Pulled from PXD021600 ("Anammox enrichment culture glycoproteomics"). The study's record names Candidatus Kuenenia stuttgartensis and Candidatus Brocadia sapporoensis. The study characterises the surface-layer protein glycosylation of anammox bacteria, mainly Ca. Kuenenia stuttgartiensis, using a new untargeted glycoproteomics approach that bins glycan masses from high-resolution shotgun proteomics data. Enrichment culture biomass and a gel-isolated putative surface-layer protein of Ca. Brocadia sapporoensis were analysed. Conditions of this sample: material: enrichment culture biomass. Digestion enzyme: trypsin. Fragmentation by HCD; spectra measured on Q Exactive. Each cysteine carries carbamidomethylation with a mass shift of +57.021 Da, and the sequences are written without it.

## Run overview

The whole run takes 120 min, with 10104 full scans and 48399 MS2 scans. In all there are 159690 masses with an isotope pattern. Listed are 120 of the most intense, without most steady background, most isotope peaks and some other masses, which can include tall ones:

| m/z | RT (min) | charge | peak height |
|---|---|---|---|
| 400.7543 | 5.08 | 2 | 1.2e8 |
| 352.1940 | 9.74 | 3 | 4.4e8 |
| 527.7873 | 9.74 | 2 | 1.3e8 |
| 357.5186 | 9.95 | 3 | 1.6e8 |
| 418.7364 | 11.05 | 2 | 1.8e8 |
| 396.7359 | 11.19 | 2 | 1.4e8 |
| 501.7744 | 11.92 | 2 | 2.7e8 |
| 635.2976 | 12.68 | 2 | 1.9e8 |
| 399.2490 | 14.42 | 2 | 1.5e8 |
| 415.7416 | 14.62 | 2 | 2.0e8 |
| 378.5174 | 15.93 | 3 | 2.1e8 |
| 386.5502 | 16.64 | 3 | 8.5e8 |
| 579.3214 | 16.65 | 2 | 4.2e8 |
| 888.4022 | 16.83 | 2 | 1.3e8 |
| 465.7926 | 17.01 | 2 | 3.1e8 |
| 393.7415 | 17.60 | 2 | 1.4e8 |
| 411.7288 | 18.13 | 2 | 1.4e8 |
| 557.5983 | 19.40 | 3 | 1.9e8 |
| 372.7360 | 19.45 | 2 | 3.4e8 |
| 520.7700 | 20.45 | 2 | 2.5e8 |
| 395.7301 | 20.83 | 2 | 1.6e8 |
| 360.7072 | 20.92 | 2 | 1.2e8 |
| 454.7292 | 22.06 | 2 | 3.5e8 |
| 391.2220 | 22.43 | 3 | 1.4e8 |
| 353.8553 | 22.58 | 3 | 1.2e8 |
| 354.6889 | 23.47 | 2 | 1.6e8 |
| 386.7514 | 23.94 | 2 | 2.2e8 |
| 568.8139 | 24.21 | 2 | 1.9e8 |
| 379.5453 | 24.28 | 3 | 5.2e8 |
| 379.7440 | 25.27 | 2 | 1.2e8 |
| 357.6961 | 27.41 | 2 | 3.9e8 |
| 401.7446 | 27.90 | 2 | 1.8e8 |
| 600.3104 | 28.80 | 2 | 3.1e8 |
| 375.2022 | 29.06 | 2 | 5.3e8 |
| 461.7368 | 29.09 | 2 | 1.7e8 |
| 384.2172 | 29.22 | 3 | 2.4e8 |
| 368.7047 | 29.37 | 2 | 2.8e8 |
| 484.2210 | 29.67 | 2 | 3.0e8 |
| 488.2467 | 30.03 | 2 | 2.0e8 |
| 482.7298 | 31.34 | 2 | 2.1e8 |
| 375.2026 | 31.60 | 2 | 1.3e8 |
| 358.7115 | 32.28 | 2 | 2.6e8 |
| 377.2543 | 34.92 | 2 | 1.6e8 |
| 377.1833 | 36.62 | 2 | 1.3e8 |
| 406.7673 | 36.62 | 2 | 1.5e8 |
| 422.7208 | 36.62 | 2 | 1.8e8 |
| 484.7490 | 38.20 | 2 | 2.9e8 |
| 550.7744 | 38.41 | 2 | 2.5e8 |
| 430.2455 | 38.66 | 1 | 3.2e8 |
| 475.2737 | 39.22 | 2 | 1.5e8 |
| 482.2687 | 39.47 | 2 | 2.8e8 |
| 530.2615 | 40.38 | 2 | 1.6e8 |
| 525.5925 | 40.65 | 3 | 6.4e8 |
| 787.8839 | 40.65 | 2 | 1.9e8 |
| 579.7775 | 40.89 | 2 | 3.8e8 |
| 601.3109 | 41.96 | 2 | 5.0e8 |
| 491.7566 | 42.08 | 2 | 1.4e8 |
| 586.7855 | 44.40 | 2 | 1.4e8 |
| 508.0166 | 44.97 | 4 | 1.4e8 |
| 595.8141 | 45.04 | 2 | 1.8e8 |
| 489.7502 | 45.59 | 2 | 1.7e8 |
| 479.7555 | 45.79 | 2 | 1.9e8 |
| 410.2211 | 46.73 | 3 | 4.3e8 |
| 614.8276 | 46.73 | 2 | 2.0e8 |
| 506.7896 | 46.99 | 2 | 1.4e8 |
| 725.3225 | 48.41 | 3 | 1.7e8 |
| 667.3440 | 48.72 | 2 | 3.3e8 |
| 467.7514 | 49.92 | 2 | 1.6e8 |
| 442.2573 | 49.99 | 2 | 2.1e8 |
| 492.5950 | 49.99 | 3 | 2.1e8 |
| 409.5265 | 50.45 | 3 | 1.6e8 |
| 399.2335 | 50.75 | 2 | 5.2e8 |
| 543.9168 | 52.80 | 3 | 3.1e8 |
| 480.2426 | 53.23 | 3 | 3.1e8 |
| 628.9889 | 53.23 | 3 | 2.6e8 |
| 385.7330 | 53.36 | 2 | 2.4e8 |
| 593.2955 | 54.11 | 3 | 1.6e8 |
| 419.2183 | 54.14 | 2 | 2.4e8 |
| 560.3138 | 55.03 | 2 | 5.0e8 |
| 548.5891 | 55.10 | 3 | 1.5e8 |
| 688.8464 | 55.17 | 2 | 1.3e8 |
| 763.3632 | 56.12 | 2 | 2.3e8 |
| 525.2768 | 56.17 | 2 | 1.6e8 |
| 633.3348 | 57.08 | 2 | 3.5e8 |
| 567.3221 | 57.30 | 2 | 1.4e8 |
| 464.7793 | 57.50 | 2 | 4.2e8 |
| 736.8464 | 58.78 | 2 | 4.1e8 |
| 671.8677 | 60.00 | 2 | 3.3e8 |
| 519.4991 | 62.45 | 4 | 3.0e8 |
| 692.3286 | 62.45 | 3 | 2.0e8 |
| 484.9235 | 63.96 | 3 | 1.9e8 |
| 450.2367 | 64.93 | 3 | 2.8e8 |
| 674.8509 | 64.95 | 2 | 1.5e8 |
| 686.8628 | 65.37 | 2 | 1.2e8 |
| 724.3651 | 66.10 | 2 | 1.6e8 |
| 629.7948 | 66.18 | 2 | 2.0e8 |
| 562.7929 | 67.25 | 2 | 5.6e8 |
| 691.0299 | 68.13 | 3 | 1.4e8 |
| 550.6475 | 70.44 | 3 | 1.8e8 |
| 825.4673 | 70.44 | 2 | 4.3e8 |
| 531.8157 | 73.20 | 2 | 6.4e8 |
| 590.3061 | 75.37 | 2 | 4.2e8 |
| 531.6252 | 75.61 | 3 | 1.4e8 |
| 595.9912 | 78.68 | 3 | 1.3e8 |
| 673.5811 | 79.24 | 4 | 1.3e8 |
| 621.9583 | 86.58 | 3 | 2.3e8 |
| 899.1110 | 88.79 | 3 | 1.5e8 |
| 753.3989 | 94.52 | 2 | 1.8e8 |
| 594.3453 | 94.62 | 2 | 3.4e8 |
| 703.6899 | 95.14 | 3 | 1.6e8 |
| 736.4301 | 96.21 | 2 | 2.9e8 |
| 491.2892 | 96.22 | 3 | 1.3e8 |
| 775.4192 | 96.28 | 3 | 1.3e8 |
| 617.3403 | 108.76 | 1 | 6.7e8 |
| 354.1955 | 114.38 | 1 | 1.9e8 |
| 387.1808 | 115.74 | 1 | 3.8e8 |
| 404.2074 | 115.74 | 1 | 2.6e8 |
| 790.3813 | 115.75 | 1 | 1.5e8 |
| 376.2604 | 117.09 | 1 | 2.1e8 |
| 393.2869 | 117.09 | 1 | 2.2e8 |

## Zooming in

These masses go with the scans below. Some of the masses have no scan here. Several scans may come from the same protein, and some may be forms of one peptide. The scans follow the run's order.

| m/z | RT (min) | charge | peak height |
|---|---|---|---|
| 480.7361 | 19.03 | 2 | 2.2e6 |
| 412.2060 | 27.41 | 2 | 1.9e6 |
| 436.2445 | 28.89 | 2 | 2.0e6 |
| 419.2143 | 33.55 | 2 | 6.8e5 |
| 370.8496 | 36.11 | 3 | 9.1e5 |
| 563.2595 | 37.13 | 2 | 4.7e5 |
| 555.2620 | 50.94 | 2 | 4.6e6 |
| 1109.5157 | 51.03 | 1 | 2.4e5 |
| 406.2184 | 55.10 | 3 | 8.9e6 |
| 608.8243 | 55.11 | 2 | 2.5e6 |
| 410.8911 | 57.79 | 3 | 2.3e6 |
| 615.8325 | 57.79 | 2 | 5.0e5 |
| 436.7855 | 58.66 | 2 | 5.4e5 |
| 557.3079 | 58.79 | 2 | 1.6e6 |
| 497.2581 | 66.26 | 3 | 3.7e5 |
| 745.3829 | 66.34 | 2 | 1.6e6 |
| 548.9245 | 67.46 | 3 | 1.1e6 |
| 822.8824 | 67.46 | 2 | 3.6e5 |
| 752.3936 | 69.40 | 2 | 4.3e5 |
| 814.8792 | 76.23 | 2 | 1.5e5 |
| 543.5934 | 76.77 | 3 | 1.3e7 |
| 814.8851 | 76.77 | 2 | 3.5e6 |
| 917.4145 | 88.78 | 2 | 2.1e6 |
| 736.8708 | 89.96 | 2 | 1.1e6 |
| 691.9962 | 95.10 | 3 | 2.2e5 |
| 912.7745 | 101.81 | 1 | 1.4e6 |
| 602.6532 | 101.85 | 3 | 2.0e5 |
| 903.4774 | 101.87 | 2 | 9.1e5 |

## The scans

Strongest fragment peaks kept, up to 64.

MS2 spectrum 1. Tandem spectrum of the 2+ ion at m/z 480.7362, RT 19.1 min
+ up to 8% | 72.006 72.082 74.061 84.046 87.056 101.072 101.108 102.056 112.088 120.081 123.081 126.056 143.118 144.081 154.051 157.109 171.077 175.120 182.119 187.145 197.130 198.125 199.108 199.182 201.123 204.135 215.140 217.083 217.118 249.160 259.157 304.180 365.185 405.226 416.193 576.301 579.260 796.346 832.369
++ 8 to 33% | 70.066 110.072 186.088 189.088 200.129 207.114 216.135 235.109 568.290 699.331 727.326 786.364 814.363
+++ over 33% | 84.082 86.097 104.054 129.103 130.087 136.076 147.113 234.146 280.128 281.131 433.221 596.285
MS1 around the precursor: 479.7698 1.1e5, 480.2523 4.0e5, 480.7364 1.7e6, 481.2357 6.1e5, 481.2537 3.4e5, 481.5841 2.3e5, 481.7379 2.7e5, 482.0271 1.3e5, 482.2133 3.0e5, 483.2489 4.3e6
Likeliest peptide: RFEYMSK
Posterior probability: 99%
Peak labels:
147.113: y1
234.146: y2
365.185: y3
304.180: b2
433.221: b3
596.285: b4
727.326: b5
814.363: b6
129.103: y1-H2O
130.087: y1-NH3
216.135: y2-H2O
217.118: y2-NH3
416.193: b3-NH3
579.260: b4-NH3
796.346: b6-H2O
405.226: a3
568.290: a4
699.331: a5
786.364: a6
84.046: imm(E-H2O)
84.082: imm(K-NH3)
101.108: imm(K)
102.056: imm(E)
104.054: imm(M)
112.088: imm(R-NH3)
120.081: imm(F)
136.076: imm(Y)

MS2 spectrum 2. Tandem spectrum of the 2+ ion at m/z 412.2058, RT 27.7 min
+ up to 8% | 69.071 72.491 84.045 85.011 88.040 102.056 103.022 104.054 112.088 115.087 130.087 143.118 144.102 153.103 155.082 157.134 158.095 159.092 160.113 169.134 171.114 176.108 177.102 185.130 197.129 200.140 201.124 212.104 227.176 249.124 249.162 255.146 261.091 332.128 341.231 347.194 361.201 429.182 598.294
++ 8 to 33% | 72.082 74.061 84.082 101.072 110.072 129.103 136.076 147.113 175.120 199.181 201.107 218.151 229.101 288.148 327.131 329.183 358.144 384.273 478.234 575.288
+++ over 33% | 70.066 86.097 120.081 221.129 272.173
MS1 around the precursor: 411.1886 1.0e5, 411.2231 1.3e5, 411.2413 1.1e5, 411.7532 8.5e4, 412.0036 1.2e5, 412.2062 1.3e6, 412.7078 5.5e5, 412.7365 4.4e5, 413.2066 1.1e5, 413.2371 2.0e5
Likeliest peptide: TFPMEAK
Posterior probability: 99%
Peak labels:
147.113: y1
218.151: y2
347.194: y3
478.234: y4
575.288: y5
288.148: y5++
249.124: b2
129.103: y1-H2O
130.087: y1-NH3
200.140: y2-H2O
201.124: y2-NH3
329.183: y3-H2O
74.061: a1
221.129: a2
201.107: internal-PM-CO
229.101: internal-PM
261.091: internal-ME
332.128: internal-MEA
358.144: internal-PME
429.182: internal-PMEA
70.066: imm(P)
84.045: imm(E-H2O)
84.082: imm(K-NH3)
102.056: imm(E)
104.054: imm(M)
120.081: imm(F)

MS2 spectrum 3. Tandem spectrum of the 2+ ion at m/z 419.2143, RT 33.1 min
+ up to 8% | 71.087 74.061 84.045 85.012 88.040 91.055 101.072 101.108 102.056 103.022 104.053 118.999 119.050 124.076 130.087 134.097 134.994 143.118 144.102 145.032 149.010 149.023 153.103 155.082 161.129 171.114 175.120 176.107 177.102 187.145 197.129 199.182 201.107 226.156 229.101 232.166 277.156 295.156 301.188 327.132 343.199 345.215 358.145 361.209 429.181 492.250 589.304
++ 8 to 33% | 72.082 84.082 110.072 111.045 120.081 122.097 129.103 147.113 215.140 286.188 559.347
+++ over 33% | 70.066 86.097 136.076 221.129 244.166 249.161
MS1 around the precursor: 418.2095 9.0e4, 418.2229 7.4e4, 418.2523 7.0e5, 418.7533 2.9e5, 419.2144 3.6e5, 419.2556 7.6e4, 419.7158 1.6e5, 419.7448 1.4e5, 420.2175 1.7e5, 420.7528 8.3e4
Likeliest peptide: none found

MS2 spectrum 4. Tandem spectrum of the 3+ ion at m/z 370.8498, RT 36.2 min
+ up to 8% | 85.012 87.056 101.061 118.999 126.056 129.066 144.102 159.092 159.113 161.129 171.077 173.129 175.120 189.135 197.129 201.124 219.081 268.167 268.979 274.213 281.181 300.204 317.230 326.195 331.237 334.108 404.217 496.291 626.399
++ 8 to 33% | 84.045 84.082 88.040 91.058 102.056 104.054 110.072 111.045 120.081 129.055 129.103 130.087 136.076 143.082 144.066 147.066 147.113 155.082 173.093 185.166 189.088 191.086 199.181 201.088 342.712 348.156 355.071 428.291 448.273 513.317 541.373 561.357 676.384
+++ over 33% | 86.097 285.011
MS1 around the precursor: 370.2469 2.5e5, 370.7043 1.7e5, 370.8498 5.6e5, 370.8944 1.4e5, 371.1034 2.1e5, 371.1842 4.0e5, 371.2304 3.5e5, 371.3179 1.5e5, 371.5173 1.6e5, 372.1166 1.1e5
Likeliest peptide: DTSMDIMK[Methyl]R
Posterior probability: 65%
Next best: DTSMDIMKR[Methyl] - 10%; anything else - 25%
Peak labels for the leading candidate:
175.120: y1
317.230: y2
448.273: y3
561.357: y4
281.181: y4++
676.384: y5
404.217: y6++
300.204: y2-NH3
88.040: a1
189.088: a2
334.108: internal-SMD
86.097: imm(L/I)
104.054: imm(M)

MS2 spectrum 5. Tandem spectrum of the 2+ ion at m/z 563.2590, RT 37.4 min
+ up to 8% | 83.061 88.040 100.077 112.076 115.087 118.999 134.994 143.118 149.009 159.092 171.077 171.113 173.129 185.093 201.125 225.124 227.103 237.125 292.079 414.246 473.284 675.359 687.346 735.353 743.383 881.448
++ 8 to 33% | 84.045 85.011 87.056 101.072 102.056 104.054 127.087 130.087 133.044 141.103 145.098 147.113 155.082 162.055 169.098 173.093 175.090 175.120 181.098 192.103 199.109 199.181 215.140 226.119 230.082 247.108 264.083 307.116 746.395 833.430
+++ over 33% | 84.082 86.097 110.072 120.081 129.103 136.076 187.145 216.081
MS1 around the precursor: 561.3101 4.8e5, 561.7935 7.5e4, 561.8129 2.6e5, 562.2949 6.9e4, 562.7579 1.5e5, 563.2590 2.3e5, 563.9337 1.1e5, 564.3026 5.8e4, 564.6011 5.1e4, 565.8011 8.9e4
Likeliest peptide: ATAM[Oxidation]AEAWMK
Posterior probability: 85%
Next best: anything else - 15%
Peak labels:
147.113: y1
735.353: y6
173.093: b2
129.103: y1-H2O
130.087: y1-NH3
155.082: b2-H2O
226.119: b3-H2O
145.098: a2
84.045: imm(E-H2O)
84.082: imm(K-NH3)
102.056: imm(E)
104.054: imm(M)
159.092: imm(W)

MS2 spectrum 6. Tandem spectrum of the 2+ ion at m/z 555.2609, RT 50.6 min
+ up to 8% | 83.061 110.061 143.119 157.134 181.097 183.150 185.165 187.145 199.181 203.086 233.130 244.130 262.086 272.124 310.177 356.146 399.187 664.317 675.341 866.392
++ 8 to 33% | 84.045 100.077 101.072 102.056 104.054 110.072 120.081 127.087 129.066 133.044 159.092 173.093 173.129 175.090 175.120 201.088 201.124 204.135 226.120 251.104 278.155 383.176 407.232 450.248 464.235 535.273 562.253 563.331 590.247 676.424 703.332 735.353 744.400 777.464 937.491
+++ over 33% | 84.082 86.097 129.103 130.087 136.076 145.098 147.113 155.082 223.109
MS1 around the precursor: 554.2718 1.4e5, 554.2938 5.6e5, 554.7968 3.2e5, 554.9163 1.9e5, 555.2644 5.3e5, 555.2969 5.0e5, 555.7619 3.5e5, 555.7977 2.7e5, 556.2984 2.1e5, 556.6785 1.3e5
Compared with scan 5, the neutral mass is about 16.00 Da lighter. Shared peaks include that scan's b2, y1 and y6.
Likeliest peptide: ATAMAEAWMK
Posterior probability: 99%
Peak labels:
147.113: y1
278.155: y2
464.235: y3
535.273: y4
664.317: y5
735.353: y6
866.392: y7
173.093: b2
244.130: b3
129.103: y1-H2O
130.087: y1-NH3
155.082: b2-H2O
226.120: b3-H2O
145.098: a2
272.124: internal-AEA
84.045: imm(E-H2O)
84.082: imm(K-NH3)
102.056: imm(E)
104.054: imm(M)
159.092: imm(W)

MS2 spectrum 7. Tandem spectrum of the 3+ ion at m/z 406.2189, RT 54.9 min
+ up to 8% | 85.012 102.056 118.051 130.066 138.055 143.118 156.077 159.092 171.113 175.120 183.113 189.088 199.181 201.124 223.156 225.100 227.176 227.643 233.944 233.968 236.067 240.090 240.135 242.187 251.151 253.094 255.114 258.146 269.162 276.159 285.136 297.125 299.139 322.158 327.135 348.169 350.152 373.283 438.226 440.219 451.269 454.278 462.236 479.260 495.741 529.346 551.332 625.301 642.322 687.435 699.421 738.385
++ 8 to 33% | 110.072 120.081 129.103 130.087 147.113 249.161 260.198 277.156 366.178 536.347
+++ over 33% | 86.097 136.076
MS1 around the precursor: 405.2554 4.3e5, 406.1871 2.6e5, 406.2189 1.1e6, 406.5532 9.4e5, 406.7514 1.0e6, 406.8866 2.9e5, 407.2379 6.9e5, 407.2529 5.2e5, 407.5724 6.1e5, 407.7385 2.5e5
Likeliest peptide: ILDHIYWEK
Posterior probability: 99%
Peak labels:
147.113: y1
276.159: y2
462.236: y3
625.301: y4
738.385: y5
438.226: y6++
495.741: y7++
227.176: b2
479.260: b4
240.135: b4++
129.103: y1-H2O
130.087: y1-NH3
258.146: y2-H2O
199.181: a2
451.269: a4
223.156: internal-HI-CO
225.100: internal-DH-CO
249.161: internal-IY-CO
251.151: internal-HI
253.094: internal-DH
277.156: internal-IY
322.158: internal-YW-CO
350.152: internal-YW
366.178: internal-LDH
86.097: imm(L/I)
102.056: imm(E)
110.072: imm(H)
136.076: imm(Y)
159.092: imm(W)

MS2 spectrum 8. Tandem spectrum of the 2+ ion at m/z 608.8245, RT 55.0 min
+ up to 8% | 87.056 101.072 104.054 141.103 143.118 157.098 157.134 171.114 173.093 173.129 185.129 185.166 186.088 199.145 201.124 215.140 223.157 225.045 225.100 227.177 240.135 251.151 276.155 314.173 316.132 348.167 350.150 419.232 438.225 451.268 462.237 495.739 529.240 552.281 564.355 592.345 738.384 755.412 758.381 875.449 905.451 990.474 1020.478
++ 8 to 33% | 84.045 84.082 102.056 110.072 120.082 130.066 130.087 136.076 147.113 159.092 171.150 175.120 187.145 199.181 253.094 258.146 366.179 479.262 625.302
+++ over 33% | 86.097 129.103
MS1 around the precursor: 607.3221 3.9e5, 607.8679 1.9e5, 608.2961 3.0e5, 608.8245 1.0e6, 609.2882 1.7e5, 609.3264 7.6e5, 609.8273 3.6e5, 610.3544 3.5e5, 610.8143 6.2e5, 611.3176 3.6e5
Same neutral mass as scan 7, in a different charge state and at about the same time. Recurring here: scan 7's b4++, y1, y2, y3, y4, y5, y6++ and y7++.
Likeliest peptide: ILDHIYWEK
Posterior probability: 99%
Peak labels:
147.113: y1
276.155: y2
462.237: y3
625.302: y4
738.384: y5
875.449: y6
438.225: y6++
990.474: y7
495.739: y7++
552.281: y8++
227.177: b2
479.262: b4
240.135: b4++
592.345: b5
755.412: b6
129.103: y1-H2O
130.087: y1-NH3
258.146: y2-H2O
199.181: a2
451.268: a4
564.355: a5
223.157: internal-HI-CO
225.100: internal-DH-CO
251.151: internal-HI
253.094: internal-DH
316.132: internal-WE
350.150: internal-YW
366.179: internal-LDH
529.240: internal-DHIY
84.045: imm(E-H2O)
84.082: imm(K-NH3)
86.097: imm(L/I)
102.056: imm(E)
110.072: imm(H)
136.076: imm(Y)
159.092: imm(W)

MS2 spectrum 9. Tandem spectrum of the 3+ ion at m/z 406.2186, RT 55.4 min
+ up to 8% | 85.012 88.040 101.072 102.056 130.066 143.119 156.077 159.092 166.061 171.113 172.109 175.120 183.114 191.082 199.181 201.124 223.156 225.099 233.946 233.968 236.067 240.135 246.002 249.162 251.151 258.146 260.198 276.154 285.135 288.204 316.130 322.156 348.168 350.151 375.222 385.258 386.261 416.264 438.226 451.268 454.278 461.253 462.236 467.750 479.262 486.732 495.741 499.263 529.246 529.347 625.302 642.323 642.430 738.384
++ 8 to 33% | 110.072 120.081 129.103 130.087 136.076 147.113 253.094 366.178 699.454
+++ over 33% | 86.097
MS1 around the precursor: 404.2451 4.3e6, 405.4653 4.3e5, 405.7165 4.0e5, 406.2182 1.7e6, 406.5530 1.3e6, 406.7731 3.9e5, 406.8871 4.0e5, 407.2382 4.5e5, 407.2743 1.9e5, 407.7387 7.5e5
Same neutral mass as scan 8, in a different charge state and at about the same time. The peaks in common include scan 8's b4++, y1, y2, y3, y4, y5, y6++ and y7++.
Likeliest peptide: ILDHIYWEK
Posterior probability: 99%
Peak labels:
147.113: y1
276.154: y2
462.236: y3
625.302: y4
738.384: y5
438.226: y6++
495.741: y7++
479.262: b4
240.135: b4++
129.103: y1-H2O
130.087: y1-NH3
258.146: y2-H2O
130.066: y2-NH3++
486.732: y7-H2O++
461.253: b4-H2O
199.181: a2
451.268: a4
223.156: internal-HI-CO
225.099: internal-DH-CO
251.151: internal-HI
253.094: internal-DH
316.130: internal-WE
322.156: internal-YW-CO
350.151: internal-YW
366.178: internal-LDH
529.246: internal-DHIY
86.097: imm(L/I)
88.040: imm(D)
102.056: imm(E)
110.072: imm(H)
136.076: imm(Y)
159.092: imm(W)

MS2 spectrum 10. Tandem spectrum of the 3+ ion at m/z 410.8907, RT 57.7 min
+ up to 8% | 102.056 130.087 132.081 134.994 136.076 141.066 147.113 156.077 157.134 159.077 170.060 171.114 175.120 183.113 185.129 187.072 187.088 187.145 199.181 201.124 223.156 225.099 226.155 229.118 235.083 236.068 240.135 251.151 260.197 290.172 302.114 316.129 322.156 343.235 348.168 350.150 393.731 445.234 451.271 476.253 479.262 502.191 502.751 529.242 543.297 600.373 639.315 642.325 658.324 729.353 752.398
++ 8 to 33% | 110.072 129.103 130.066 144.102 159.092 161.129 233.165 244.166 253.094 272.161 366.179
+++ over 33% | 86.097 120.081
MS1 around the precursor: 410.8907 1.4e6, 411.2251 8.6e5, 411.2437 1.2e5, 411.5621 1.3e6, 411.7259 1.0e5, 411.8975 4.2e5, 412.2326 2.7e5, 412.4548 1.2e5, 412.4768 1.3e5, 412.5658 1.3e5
Relative to scan 7, the neutral mass is about 14.02 Da heavier. The peaks in common include that scan's b4, b4++ and y1. Moved by the same mass, divided by the ion's charge: scan 7's y2 to 290.172, y3 to 476.253, y4 to 639.315, y5 to 752.398, y6++ to 445.234.
Likeliest peptide: ILDHIYWE[Methyl]K
Posterior probability: 90%
Peak labels:
147.113: y1
290.172: y2
476.253: y3
639.315: y4
752.398: y5
445.234: y6++
502.751: y7++
479.262: b4
240.135: b4++
129.103: y1-H2O
130.087: y1-NH3
272.161: y2-H2O
199.181: a2
451.271: a4
201.124: internal-LD-CO
223.156: internal-HI-CO
225.099: internal-DH-CO
229.118: internal-LD
251.151: internal-HI
253.094: internal-DH
322.156: internal-YW-CO
350.150: internal-YW
366.179: internal-LDH
529.242: internal-DHIY
86.097: imm(L/I)
110.072: imm(H)
136.076: imm(Y)
159.092: imm(W)

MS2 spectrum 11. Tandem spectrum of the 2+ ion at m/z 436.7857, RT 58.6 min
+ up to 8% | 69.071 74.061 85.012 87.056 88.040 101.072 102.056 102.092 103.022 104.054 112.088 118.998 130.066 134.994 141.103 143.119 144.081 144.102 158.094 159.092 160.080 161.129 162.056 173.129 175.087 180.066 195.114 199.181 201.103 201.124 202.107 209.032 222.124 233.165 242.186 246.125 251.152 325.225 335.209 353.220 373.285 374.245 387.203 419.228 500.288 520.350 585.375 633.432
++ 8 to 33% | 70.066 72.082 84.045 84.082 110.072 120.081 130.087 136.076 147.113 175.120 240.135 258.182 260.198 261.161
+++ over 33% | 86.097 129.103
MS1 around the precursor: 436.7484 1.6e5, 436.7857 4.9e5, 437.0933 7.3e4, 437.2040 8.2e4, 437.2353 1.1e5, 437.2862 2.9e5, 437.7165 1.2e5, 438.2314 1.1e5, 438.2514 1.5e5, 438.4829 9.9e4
Likeliest peptide: [Gln->pyro-Glu]-QKIFILK
Posterior probability: 99%
Peak labels:
147.113: y1
260.198: y2
373.285: y3
520.350: y4
633.432: y5
240.135: b2
353.220: b3
500.288: b4
129.103: y1-H2O
130.087: y1-NH3
242.186: y2-H2O
222.124: b2-H2O
335.209: b3-H2O
84.045: a1
325.225: a3
233.165: internal-IF-CO
261.161: internal-IF
374.245: internal-IFI
84.082: imm(K-NH3)
86.097: imm(L/I)
101.072: imm(Q)
120.081: imm(F)

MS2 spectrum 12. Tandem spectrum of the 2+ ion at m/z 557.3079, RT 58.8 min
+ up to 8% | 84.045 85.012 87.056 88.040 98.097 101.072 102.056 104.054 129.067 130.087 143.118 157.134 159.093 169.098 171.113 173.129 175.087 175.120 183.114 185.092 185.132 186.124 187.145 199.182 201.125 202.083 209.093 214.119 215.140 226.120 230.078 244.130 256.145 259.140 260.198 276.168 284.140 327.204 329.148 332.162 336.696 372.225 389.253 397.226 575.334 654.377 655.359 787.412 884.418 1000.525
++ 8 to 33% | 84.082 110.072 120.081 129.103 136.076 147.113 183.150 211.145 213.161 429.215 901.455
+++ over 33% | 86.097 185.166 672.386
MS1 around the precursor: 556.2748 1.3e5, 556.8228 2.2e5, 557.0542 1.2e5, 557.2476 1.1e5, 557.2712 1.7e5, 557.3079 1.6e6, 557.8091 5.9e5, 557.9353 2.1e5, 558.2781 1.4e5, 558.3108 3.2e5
Likeliest peptide: LVNDPWLSR[Methyl]
Posterior probability: 45%
Next best: anything else - 55%
Peak labels:
276.168: y2
389.253: y3
575.334: y4
672.386: y5
336.696: y5++
787.412: y6
901.455: y7
1000.525: y8
213.161: b2
327.204: b3
259.140: y2-NH3
372.225: y3-NH3
654.377: y5-H2O
655.359: y5-NH3
185.166: a2
173.129: internal-LS-CO
183.114: internal-LS-H2O
186.124: internal-VN-CO
201.125: internal-LS
202.083: internal-ND-CO
214.119: internal-VN
230.078: internal-ND
256.145: internal-PW-CO
284.140: internal-PW
329.148: internal-VND
397.226: internal-PWL
86.097: imm(L/I)
87.056: imm(N)
88.040: imm(D)
159.093: imm(W)

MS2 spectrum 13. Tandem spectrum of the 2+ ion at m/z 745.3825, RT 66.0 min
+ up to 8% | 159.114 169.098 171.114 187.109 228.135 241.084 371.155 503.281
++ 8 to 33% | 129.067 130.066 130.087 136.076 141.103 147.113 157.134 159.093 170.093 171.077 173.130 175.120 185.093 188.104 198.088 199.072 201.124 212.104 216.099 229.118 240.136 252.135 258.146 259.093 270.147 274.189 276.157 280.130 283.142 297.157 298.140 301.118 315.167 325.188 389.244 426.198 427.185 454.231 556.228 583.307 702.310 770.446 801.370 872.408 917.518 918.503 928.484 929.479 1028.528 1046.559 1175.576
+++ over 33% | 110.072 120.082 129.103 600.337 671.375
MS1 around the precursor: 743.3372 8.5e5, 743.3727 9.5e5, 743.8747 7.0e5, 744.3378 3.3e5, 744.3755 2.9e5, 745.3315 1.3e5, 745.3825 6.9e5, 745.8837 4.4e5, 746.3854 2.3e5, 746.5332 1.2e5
Likeliest peptide: QSVEEFVAPNLEK
Posterior probability: 99%
Peak labels:
147.113: y1
276.157: y2
389.244: y3
503.281: y4
600.337: y5
671.375: y6
770.446: y7
917.518: y8
1046.559: y9
216.099: b2
315.167: b3
129.103: y1-H2O
130.087: y1-NH3
258.146: y2-H2O
583.307: y5-NH3
198.088: b2-H2O
199.072: b2-NH3
297.157: b3-H2O
298.140: b3-NH3
426.198: b4-H2O
427.185: b4-NH3
556.228: b5-NH3
702.310: b6-H2O
801.370: b7-H2O
872.408: b8-H2O
188.104: a2
141.103: internal-AP-CO
159.114: internal-SV-CO
169.098: internal-AP
171.114: internal-VA
187.109: internal-SV
201.124: internal-VE-CO
212.104: internal-PN
228.135: internal-NL
229.118: internal-VE
241.084: internal-EE-H2O
259.093: internal-EE
283.142: internal-APN
325.188: internal-PNL
454.231: internal-PNLE
120.082: imm(F)

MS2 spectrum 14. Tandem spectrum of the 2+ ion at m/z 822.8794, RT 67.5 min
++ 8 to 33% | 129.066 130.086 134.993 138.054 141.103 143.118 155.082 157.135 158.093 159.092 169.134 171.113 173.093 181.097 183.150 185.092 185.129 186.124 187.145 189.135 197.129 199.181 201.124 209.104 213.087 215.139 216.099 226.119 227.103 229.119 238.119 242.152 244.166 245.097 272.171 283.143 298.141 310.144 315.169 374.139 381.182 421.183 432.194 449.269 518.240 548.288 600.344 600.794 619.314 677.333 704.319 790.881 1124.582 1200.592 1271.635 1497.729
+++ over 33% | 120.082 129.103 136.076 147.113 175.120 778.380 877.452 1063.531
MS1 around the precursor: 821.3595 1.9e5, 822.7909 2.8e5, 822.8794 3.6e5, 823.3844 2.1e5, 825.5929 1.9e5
Likeliest peptide: M[Oxidation]PEAHWLTEVMER
Posterior probability: 99%
Peak labels:
175.120: y1
877.452: y7
1063.531: y8
1200.592: y9
600.794: y9++
1271.635: y10
1497.729: y12
245.097: b2
374.139: b3
158.093: y1-NH3
181.097: b2-CH4SO
310.144: b3-CH4SO
381.182: b4-CH4SO
518.240: b5-CH4SO
704.319: b6-CH4SO
790.881: precursor-CH4SO++
298.141: internal-PEA
159.092: imm(W)

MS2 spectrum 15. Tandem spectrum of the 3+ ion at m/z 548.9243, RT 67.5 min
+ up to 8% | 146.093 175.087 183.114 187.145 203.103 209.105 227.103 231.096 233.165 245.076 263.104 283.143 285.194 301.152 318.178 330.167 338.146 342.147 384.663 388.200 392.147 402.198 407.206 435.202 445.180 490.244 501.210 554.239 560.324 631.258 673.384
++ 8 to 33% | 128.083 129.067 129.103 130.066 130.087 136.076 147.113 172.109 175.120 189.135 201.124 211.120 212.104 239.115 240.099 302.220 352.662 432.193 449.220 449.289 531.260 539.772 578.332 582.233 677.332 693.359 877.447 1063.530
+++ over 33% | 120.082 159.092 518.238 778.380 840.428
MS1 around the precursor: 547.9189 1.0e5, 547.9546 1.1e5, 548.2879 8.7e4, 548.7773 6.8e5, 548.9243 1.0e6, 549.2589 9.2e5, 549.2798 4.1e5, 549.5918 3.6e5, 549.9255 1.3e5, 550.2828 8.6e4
The same neutral mass as scan 14, in a different charge state and at about the same time. The peaks in common include that scan's y1, y7 and y8.
Likeliest peptide: M[Oxidation]PEAHWLTEVMER
Posterior probability: 90%
Peak labels:
175.120: y1
435.202: y3
877.447: y7
1063.530: y8
445.180: b4
582.233: b5
384.663: b6++
518.238: b5-CH4SO
432.193: b7-H2O++
554.239: a5
159.092: imm(W)

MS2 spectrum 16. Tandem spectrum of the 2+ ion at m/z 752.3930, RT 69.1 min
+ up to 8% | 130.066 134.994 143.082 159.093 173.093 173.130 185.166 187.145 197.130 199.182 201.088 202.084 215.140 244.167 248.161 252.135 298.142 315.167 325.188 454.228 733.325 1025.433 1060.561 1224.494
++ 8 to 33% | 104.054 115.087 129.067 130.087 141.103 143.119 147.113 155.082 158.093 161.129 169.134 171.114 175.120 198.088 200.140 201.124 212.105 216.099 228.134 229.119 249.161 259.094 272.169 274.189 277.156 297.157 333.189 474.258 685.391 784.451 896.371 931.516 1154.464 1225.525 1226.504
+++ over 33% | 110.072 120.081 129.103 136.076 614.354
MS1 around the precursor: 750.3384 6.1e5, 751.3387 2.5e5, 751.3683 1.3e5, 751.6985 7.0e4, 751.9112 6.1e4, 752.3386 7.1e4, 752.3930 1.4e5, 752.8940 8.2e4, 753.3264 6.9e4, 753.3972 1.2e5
Relative to scan 13, this peptide measures about 14.02 Da heavier. Shared peaks include scan 13's b2, b3 and y1. Moved by the same mass: that scan's y5 to 614.354, y6 to 685.391, y7 to 784.451, y9 to 1060.561.
Likeliest peptide: QSVEEFVAPNLE[Methyl]K
Posterior probability: 85%
Next best: anything else - 15%
Peak labels:
147.113: y1
614.354: y5
685.391: y6
784.451: y7
931.516: y8
1060.561: y9
216.099: b2
315.167: b3
129.103: y1-H2O
130.087: y1-NH3
198.088: b2-H2O
297.157: b3-H2O
298.142: b3-NH3
325.188: internal-PNL
120.081: imm(F)

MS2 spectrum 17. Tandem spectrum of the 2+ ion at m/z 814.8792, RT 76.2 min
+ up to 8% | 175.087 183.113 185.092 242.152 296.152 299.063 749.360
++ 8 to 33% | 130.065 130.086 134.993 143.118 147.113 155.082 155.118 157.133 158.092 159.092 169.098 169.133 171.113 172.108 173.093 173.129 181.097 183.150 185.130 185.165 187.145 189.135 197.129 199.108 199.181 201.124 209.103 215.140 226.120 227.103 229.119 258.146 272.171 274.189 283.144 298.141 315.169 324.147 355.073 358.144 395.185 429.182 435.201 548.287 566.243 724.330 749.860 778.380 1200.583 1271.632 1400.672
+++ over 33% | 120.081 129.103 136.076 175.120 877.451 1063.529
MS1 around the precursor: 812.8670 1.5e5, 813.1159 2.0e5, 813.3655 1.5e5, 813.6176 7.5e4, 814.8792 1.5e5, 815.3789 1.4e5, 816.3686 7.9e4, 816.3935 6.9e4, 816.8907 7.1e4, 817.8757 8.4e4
Compared with scan 14, this peptide measures about 16.00 Da lighter. Shared peaks include that scan's y1, y7, y8, y9 and y10. Moved by the same mass: scan 14's b3 to 358.144.
Likeliest peptide: MPEAHWLTEVMER
Posterior probability: 90%
Peak labels:
175.120: y1
435.201: y3
877.451: y7
1063.529: y8
1200.583: y9
1271.632: y10
1400.672: y11
749.360: y12++
358.144: b3
429.182: b4
566.243: b5
158.092: y1-NH3
298.141: internal-PEA
395.185: internal-AHW
159.092: imm(W)
749.860: y12++ iso1

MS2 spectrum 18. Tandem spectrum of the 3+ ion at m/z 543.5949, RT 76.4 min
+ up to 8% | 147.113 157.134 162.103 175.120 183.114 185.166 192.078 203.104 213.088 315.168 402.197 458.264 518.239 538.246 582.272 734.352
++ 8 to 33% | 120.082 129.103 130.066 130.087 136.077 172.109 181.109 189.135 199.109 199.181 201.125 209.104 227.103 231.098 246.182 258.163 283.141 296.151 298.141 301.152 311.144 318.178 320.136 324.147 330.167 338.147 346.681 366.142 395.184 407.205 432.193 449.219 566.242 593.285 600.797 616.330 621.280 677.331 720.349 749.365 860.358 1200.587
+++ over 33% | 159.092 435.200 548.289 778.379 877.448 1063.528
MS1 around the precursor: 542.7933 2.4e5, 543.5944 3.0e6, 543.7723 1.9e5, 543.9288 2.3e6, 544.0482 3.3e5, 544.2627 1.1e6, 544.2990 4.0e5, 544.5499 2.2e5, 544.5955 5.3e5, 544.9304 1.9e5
Same neutral mass as scan 17, in a different charge state and at about the same time. Shared peaks include scan 17's b5, y1, y3, y7, y8, y9 and y12++.
Likeliest peptide: MPEAHWLTEVMER
Posterior probability: 99%
Peak labels:
175.120: y1
435.200: y3
877.448: y7
1063.528: y8
1200.587: y9
600.797: y9++
749.365: y12++
566.242: b5
538.246: a5
298.141: internal-PEA
320.136: internal-EAH-H2O
330.167: internal-TEV
338.147: internal-EAH
395.184: internal-AHW
621.280: internal-PEAHW
159.092: imm(W)

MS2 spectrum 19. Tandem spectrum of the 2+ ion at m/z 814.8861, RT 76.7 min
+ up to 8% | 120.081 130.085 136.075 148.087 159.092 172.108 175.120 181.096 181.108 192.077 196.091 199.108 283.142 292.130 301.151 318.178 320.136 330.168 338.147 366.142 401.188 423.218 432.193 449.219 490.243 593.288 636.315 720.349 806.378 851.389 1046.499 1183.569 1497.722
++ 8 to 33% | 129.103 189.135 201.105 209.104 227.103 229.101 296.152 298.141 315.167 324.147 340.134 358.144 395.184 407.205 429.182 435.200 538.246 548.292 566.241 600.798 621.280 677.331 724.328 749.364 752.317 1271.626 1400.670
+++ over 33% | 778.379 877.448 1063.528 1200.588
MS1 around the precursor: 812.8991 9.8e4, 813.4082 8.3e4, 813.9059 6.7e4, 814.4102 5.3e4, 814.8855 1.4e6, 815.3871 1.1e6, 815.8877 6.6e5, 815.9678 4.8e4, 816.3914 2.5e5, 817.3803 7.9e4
Same neutral mass as scan 18, at another charge and at about the same time. The peaks in common include scan 18's b5, y1, y3, y7, y8, y9, y9++ and y12++.
Likeliest peptide: MPEAHWLTEVMER
Posterior probability: 99%
Peak labels:
175.120: y1
435.200: y3
877.448: y7
1063.528: y8
1200.588: y9
600.798: y9++
1271.626: y10
636.315: y10++
1400.670: y11
1497.722: y12
749.364: y12++
229.101: b2
358.144: b3
429.182: b4
566.241: b5
752.317: b6
1046.499: y8-NH3
1183.569: y9-NH3
340.134: b3-H2O
201.105: a2
401.188: a4
538.246: a5
724.328: a6
806.378: precursor-NH3++
181.108: internal-AH-CO
199.108: internal-PE-CO
209.104: internal-AH
227.103: internal-PE
296.152: internal-HW-CO
298.141: internal-PEA
320.136: internal-EAH-H2O
324.147: internal-HW
330.168: internal-TEV
338.147: internal-EAH
395.184: internal-AHW
621.280: internal-PEAHW
159.092: imm(W)

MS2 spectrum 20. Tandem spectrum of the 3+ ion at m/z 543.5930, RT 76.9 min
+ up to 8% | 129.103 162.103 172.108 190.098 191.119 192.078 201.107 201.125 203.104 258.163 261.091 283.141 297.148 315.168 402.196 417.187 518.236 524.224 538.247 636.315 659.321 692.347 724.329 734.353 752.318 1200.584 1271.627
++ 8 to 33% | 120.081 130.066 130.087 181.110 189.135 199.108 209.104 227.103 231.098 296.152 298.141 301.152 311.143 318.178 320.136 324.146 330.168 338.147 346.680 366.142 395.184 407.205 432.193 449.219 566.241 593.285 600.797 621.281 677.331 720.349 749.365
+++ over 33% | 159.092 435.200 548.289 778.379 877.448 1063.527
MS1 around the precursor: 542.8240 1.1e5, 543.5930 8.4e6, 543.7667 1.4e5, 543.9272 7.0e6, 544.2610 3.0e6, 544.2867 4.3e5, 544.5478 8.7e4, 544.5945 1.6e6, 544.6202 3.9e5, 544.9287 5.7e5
The same neutral mass as scan 19, at another charge and at about the same time. Recurring here: that scan's y3, y7, y8, y9, y9++, y10, y10++ and y12++.
Likeliest peptide: MPEAHWLTEVMER
Posterior probability: 99%
Peak labels:
435.200: y3
877.448: y7
1063.527: y8
1200.584: y9
600.797: y9++
1271.627: y10
636.315: y10++
749.365: y12++
566.241: b5
752.318: b6
201.107: a2
538.247: a5
724.329: a6
298.141: internal-PEA
320.136: internal-EAH-H2O
330.168: internal-TEV
338.147: internal-EAH
395.184: internal-AHW
524.224: internal-EAHW
621.281: internal-PEAHW
159.092: imm(W)

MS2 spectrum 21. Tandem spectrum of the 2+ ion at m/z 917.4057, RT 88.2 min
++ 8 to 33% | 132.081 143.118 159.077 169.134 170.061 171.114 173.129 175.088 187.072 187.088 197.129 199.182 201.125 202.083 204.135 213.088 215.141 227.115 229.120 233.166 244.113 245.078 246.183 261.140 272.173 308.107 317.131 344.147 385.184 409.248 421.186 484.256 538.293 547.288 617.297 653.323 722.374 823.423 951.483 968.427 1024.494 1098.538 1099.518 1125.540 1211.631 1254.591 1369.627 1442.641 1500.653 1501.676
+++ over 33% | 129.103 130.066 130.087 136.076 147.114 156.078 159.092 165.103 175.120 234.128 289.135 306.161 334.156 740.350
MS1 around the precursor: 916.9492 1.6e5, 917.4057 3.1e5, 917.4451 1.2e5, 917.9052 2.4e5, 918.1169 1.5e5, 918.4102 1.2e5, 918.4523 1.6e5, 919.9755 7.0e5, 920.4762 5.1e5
Likeliest peptide: WFMDETGNISDEYVK
Posterior probability: 99%
Peak labels:
147.114: y1
246.183: y2
409.248: y3
538.293: y4
653.323: y5
740.350: y6
1024.494: y9
1125.540: y10
1254.591: y11
1369.627: y12
1500.653: y13
334.156: b2
129.103: y1-H2O
130.087: y1-NH3
306.161: a2
136.076: imm(Y)
159.092: imm(W)

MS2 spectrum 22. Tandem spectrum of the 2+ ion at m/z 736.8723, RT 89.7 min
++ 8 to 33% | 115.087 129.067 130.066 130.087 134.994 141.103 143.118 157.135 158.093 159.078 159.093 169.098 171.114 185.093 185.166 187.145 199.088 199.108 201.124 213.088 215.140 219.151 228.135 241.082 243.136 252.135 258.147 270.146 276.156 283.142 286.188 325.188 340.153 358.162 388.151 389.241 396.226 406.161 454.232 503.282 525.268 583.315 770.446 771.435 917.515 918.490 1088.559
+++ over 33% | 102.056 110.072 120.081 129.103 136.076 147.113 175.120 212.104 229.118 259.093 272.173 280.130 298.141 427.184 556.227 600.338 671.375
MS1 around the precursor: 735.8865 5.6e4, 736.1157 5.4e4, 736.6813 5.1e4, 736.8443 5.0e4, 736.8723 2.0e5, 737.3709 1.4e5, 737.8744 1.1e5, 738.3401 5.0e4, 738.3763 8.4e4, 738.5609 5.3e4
Against scan 13, the neutral mass is about 17.02 Da lighter. Shared peaks include scan 13's y1, y2, y3, y4, y5, y6, y7 and y8. Shifted by that mass: that scan's b3 to 298.141.
Likeliest peptide: [Gln->pyro-Glu]-QSVEEFVAPNLEK
Posterior probability: 99%
Peak labels:
147.113: y1
276.156: y2
389.241: y3
503.282: y4
600.338: y5
671.375: y6
770.446: y7
917.515: y8
298.141: b3
427.184: b4
556.227: b5
129.103: y1-H2O
130.087: y1-NH3
258.147: y2-H2O
583.315: y5-NH3
280.130: b3-H2O
270.146: a3
283.142: internal-APN
325.188: internal-PNL
340.153: internal-VEE-H2O
358.162: internal-VEE
388.151: internal-EEF-H2O
396.226: internal-APNL
406.161: internal-EEF
454.232: internal-PNLE
102.056: imm(E)
120.081: imm(F)

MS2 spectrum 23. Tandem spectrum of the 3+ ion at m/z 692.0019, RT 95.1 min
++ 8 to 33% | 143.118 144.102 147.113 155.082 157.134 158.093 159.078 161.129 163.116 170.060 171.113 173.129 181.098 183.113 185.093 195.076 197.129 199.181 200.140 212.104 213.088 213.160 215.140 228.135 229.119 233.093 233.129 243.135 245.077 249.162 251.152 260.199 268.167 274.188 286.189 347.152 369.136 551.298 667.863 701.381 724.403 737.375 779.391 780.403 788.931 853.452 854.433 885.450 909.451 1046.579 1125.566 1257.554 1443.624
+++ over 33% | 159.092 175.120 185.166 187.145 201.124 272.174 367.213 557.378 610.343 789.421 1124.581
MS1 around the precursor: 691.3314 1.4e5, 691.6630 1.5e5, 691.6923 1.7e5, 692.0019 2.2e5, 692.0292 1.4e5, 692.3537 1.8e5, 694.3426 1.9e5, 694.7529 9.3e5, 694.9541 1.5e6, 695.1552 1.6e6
Likeliest peptide: IVECKWDEEFWNYVR isolated at M+1
Posterior probability: 90%
Peak labels:
175.120: y1
274.188: y2
551.298: y4
737.375: y5
1257.554: y9
1443.624: y10
213.160: b2
158.093: y1-NH3
185.166: a2
159.092: imm(W)

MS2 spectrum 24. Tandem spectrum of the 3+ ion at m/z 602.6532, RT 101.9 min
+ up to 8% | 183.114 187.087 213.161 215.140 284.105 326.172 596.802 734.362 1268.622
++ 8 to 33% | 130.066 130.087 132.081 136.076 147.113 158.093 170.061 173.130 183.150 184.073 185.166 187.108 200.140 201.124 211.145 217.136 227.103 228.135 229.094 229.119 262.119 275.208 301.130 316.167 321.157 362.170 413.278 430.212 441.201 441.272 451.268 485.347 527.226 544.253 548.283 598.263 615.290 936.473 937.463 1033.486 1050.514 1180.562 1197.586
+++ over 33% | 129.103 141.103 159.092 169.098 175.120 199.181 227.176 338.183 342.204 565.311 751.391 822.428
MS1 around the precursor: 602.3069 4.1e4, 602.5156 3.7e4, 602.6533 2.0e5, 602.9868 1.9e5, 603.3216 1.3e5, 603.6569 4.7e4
Likeliest peptide: ILDVPAFNNAWNIYR
Posterior probability: 99%
Peak labels:
175.120: y1
338.183: y2
451.268: y3
565.311: y4
751.391: y5
822.428: y6
936.473: y7
1050.514: y8
1197.586: y9
1268.622: y10
227.176: b2
342.204: b3
441.272: b4
158.093: y1-NH3
321.157: y2-NH3
548.283: y4-NH3
734.362: y5-NH3
1033.486: y8-NH3
1180.562: y9-NH3
199.181: a2
413.278: a4
141.103: internal-PA-CO
169.098: internal-PA
200.140: internal-NI-CO
201.124: internal-LD-CO
228.135: internal-NI
229.094: internal-NN
229.119: internal-LD
262.119: internal-FN
301.130: internal-WN
316.167: internal-PAF
430.212: internal-PAFN
544.253: internal-PAFNN
615.290: internal-PAFNNA
136.076: imm(Y)
159.092: imm(W)

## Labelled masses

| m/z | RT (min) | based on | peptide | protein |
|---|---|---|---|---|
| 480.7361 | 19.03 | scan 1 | RFEYMSK | Globin-sensor domain-containing protein (Q1PXZ5) |
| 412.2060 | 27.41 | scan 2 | TFPMEAK | Globin-sensor domain-containing protein (Q1PXZ5) |
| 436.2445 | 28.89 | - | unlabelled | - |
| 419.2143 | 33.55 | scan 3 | unlabelled | - |
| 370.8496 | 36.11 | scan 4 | DTSMDIMK[Methyl]R (uncertain) | Globin-sensor domain-containing protein (Q1PXZ5), if the peptide is right |
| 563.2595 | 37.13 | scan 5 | ATAM[Oxidation]AEAWMK | Globin-sensor domain-containing protein (Q1PXZ5) |
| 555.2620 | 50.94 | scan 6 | ATAMAEAWMK | Globin-sensor domain-containing protein (Q1PXZ5) |
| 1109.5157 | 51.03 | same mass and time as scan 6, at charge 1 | ATAMAEAWMK | Globin-sensor domain-containing protein (Q1PXZ5) |
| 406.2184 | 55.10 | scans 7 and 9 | ILDHIYWEK | Globin-sensor domain-containing protein (Q1PXZ5) |
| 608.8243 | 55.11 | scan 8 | ILDHIYWEK | Globin-sensor domain-containing protein (Q1PXZ5) |
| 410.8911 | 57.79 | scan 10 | ILDHIYWE[Methyl]K | Globin-sensor domain-containing protein (Q1PXZ5) |
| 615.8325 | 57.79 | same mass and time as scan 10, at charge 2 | ILDHIYWE[Methyl]K | Globin-sensor domain-containing protein (Q1PXZ5) |
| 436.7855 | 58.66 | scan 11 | [Gln->pyro-Glu]-QKIFILK | Globin-sensor domain-containing protein (Q1PXZ5) |
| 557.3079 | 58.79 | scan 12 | LVNDPWLSR[Methyl] (only a guess) | Globin-sensor domain-containing protein (Q1PXZ5), if the peptide is right |
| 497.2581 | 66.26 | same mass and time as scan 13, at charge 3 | QSVEEFVAPNLEK | Globin-sensor domain-containing protein (Q1PXZ5) |
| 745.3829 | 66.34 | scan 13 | QSVEEFVAPNLEK | Globin-sensor domain-containing protein (Q1PXZ5) |
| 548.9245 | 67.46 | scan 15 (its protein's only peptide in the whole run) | M[Oxidation]PEAHWLTEVMER | Nitrate oxidoreductase subunit alpha (A0A1V6M2T4) (rests on one peptide) |
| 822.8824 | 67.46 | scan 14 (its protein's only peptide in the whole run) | M[Oxidation]PEAHWLTEVMER | Nitrate oxidoreductase subunit alpha (A0A1V6M2T4) (rests on one peptide) |
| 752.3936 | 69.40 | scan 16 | QSVEEFVAPNLE[Methyl]K | Globin-sensor domain-containing protein (Q1PXZ5) |
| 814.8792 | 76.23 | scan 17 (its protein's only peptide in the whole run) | MPEAHWLTEVMER | Nitrate oxidoreductase subunit alpha (A0A1V6M2T4) (rests on one peptide) |
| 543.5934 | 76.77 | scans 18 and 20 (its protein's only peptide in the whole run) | MPEAHWLTEVMER | Nitrate oxidoreductase subunit alpha (A0A1V6M2T4) (rests on one peptide) |
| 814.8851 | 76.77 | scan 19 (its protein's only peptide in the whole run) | MPEAHWLTEVMER | Nitrate oxidoreductase subunit alpha (A0A1V6M2T4) (rests on one peptide) |
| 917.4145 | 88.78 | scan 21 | WFMDETGNISDEYVK | Globin-sensor domain-containing protein (Q1PXZ5) |
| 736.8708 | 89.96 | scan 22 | [Gln->pyro-Glu]-QSVEEFVAPNLEK | Globin-sensor domain-containing protein (Q1PXZ5) |
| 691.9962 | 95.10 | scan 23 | IVECKWDEEFWNYVR isolated at M+1 | Globin-sensor domain-containing protein (Q1PXZ5) |
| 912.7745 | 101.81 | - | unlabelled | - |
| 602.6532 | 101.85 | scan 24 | ILDVPAFNNAWNIYR | Globin-sensor domain-containing protein (Q1PXZ5) |
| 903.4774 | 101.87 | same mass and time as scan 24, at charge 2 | ILDVPAFNNAWNIYR | Globin-sensor domain-containing protein (Q1PXZ5) |

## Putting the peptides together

- Scans 1, 2, 5, 6, 7, 8, 9, 10, 11, 13, 16, 21, 22, 23 and 24: 9 peptides of Globin-sensor domain-containing protein (KsCSTR_03340, Q1PXZ5, Kuenenia stuttgartiensis). These scans cover residues 2-18, 29-43, 52-58, 72-93, 103-117 and 123-144 of its 219 residues. Scans 4 and 12 may belong here too.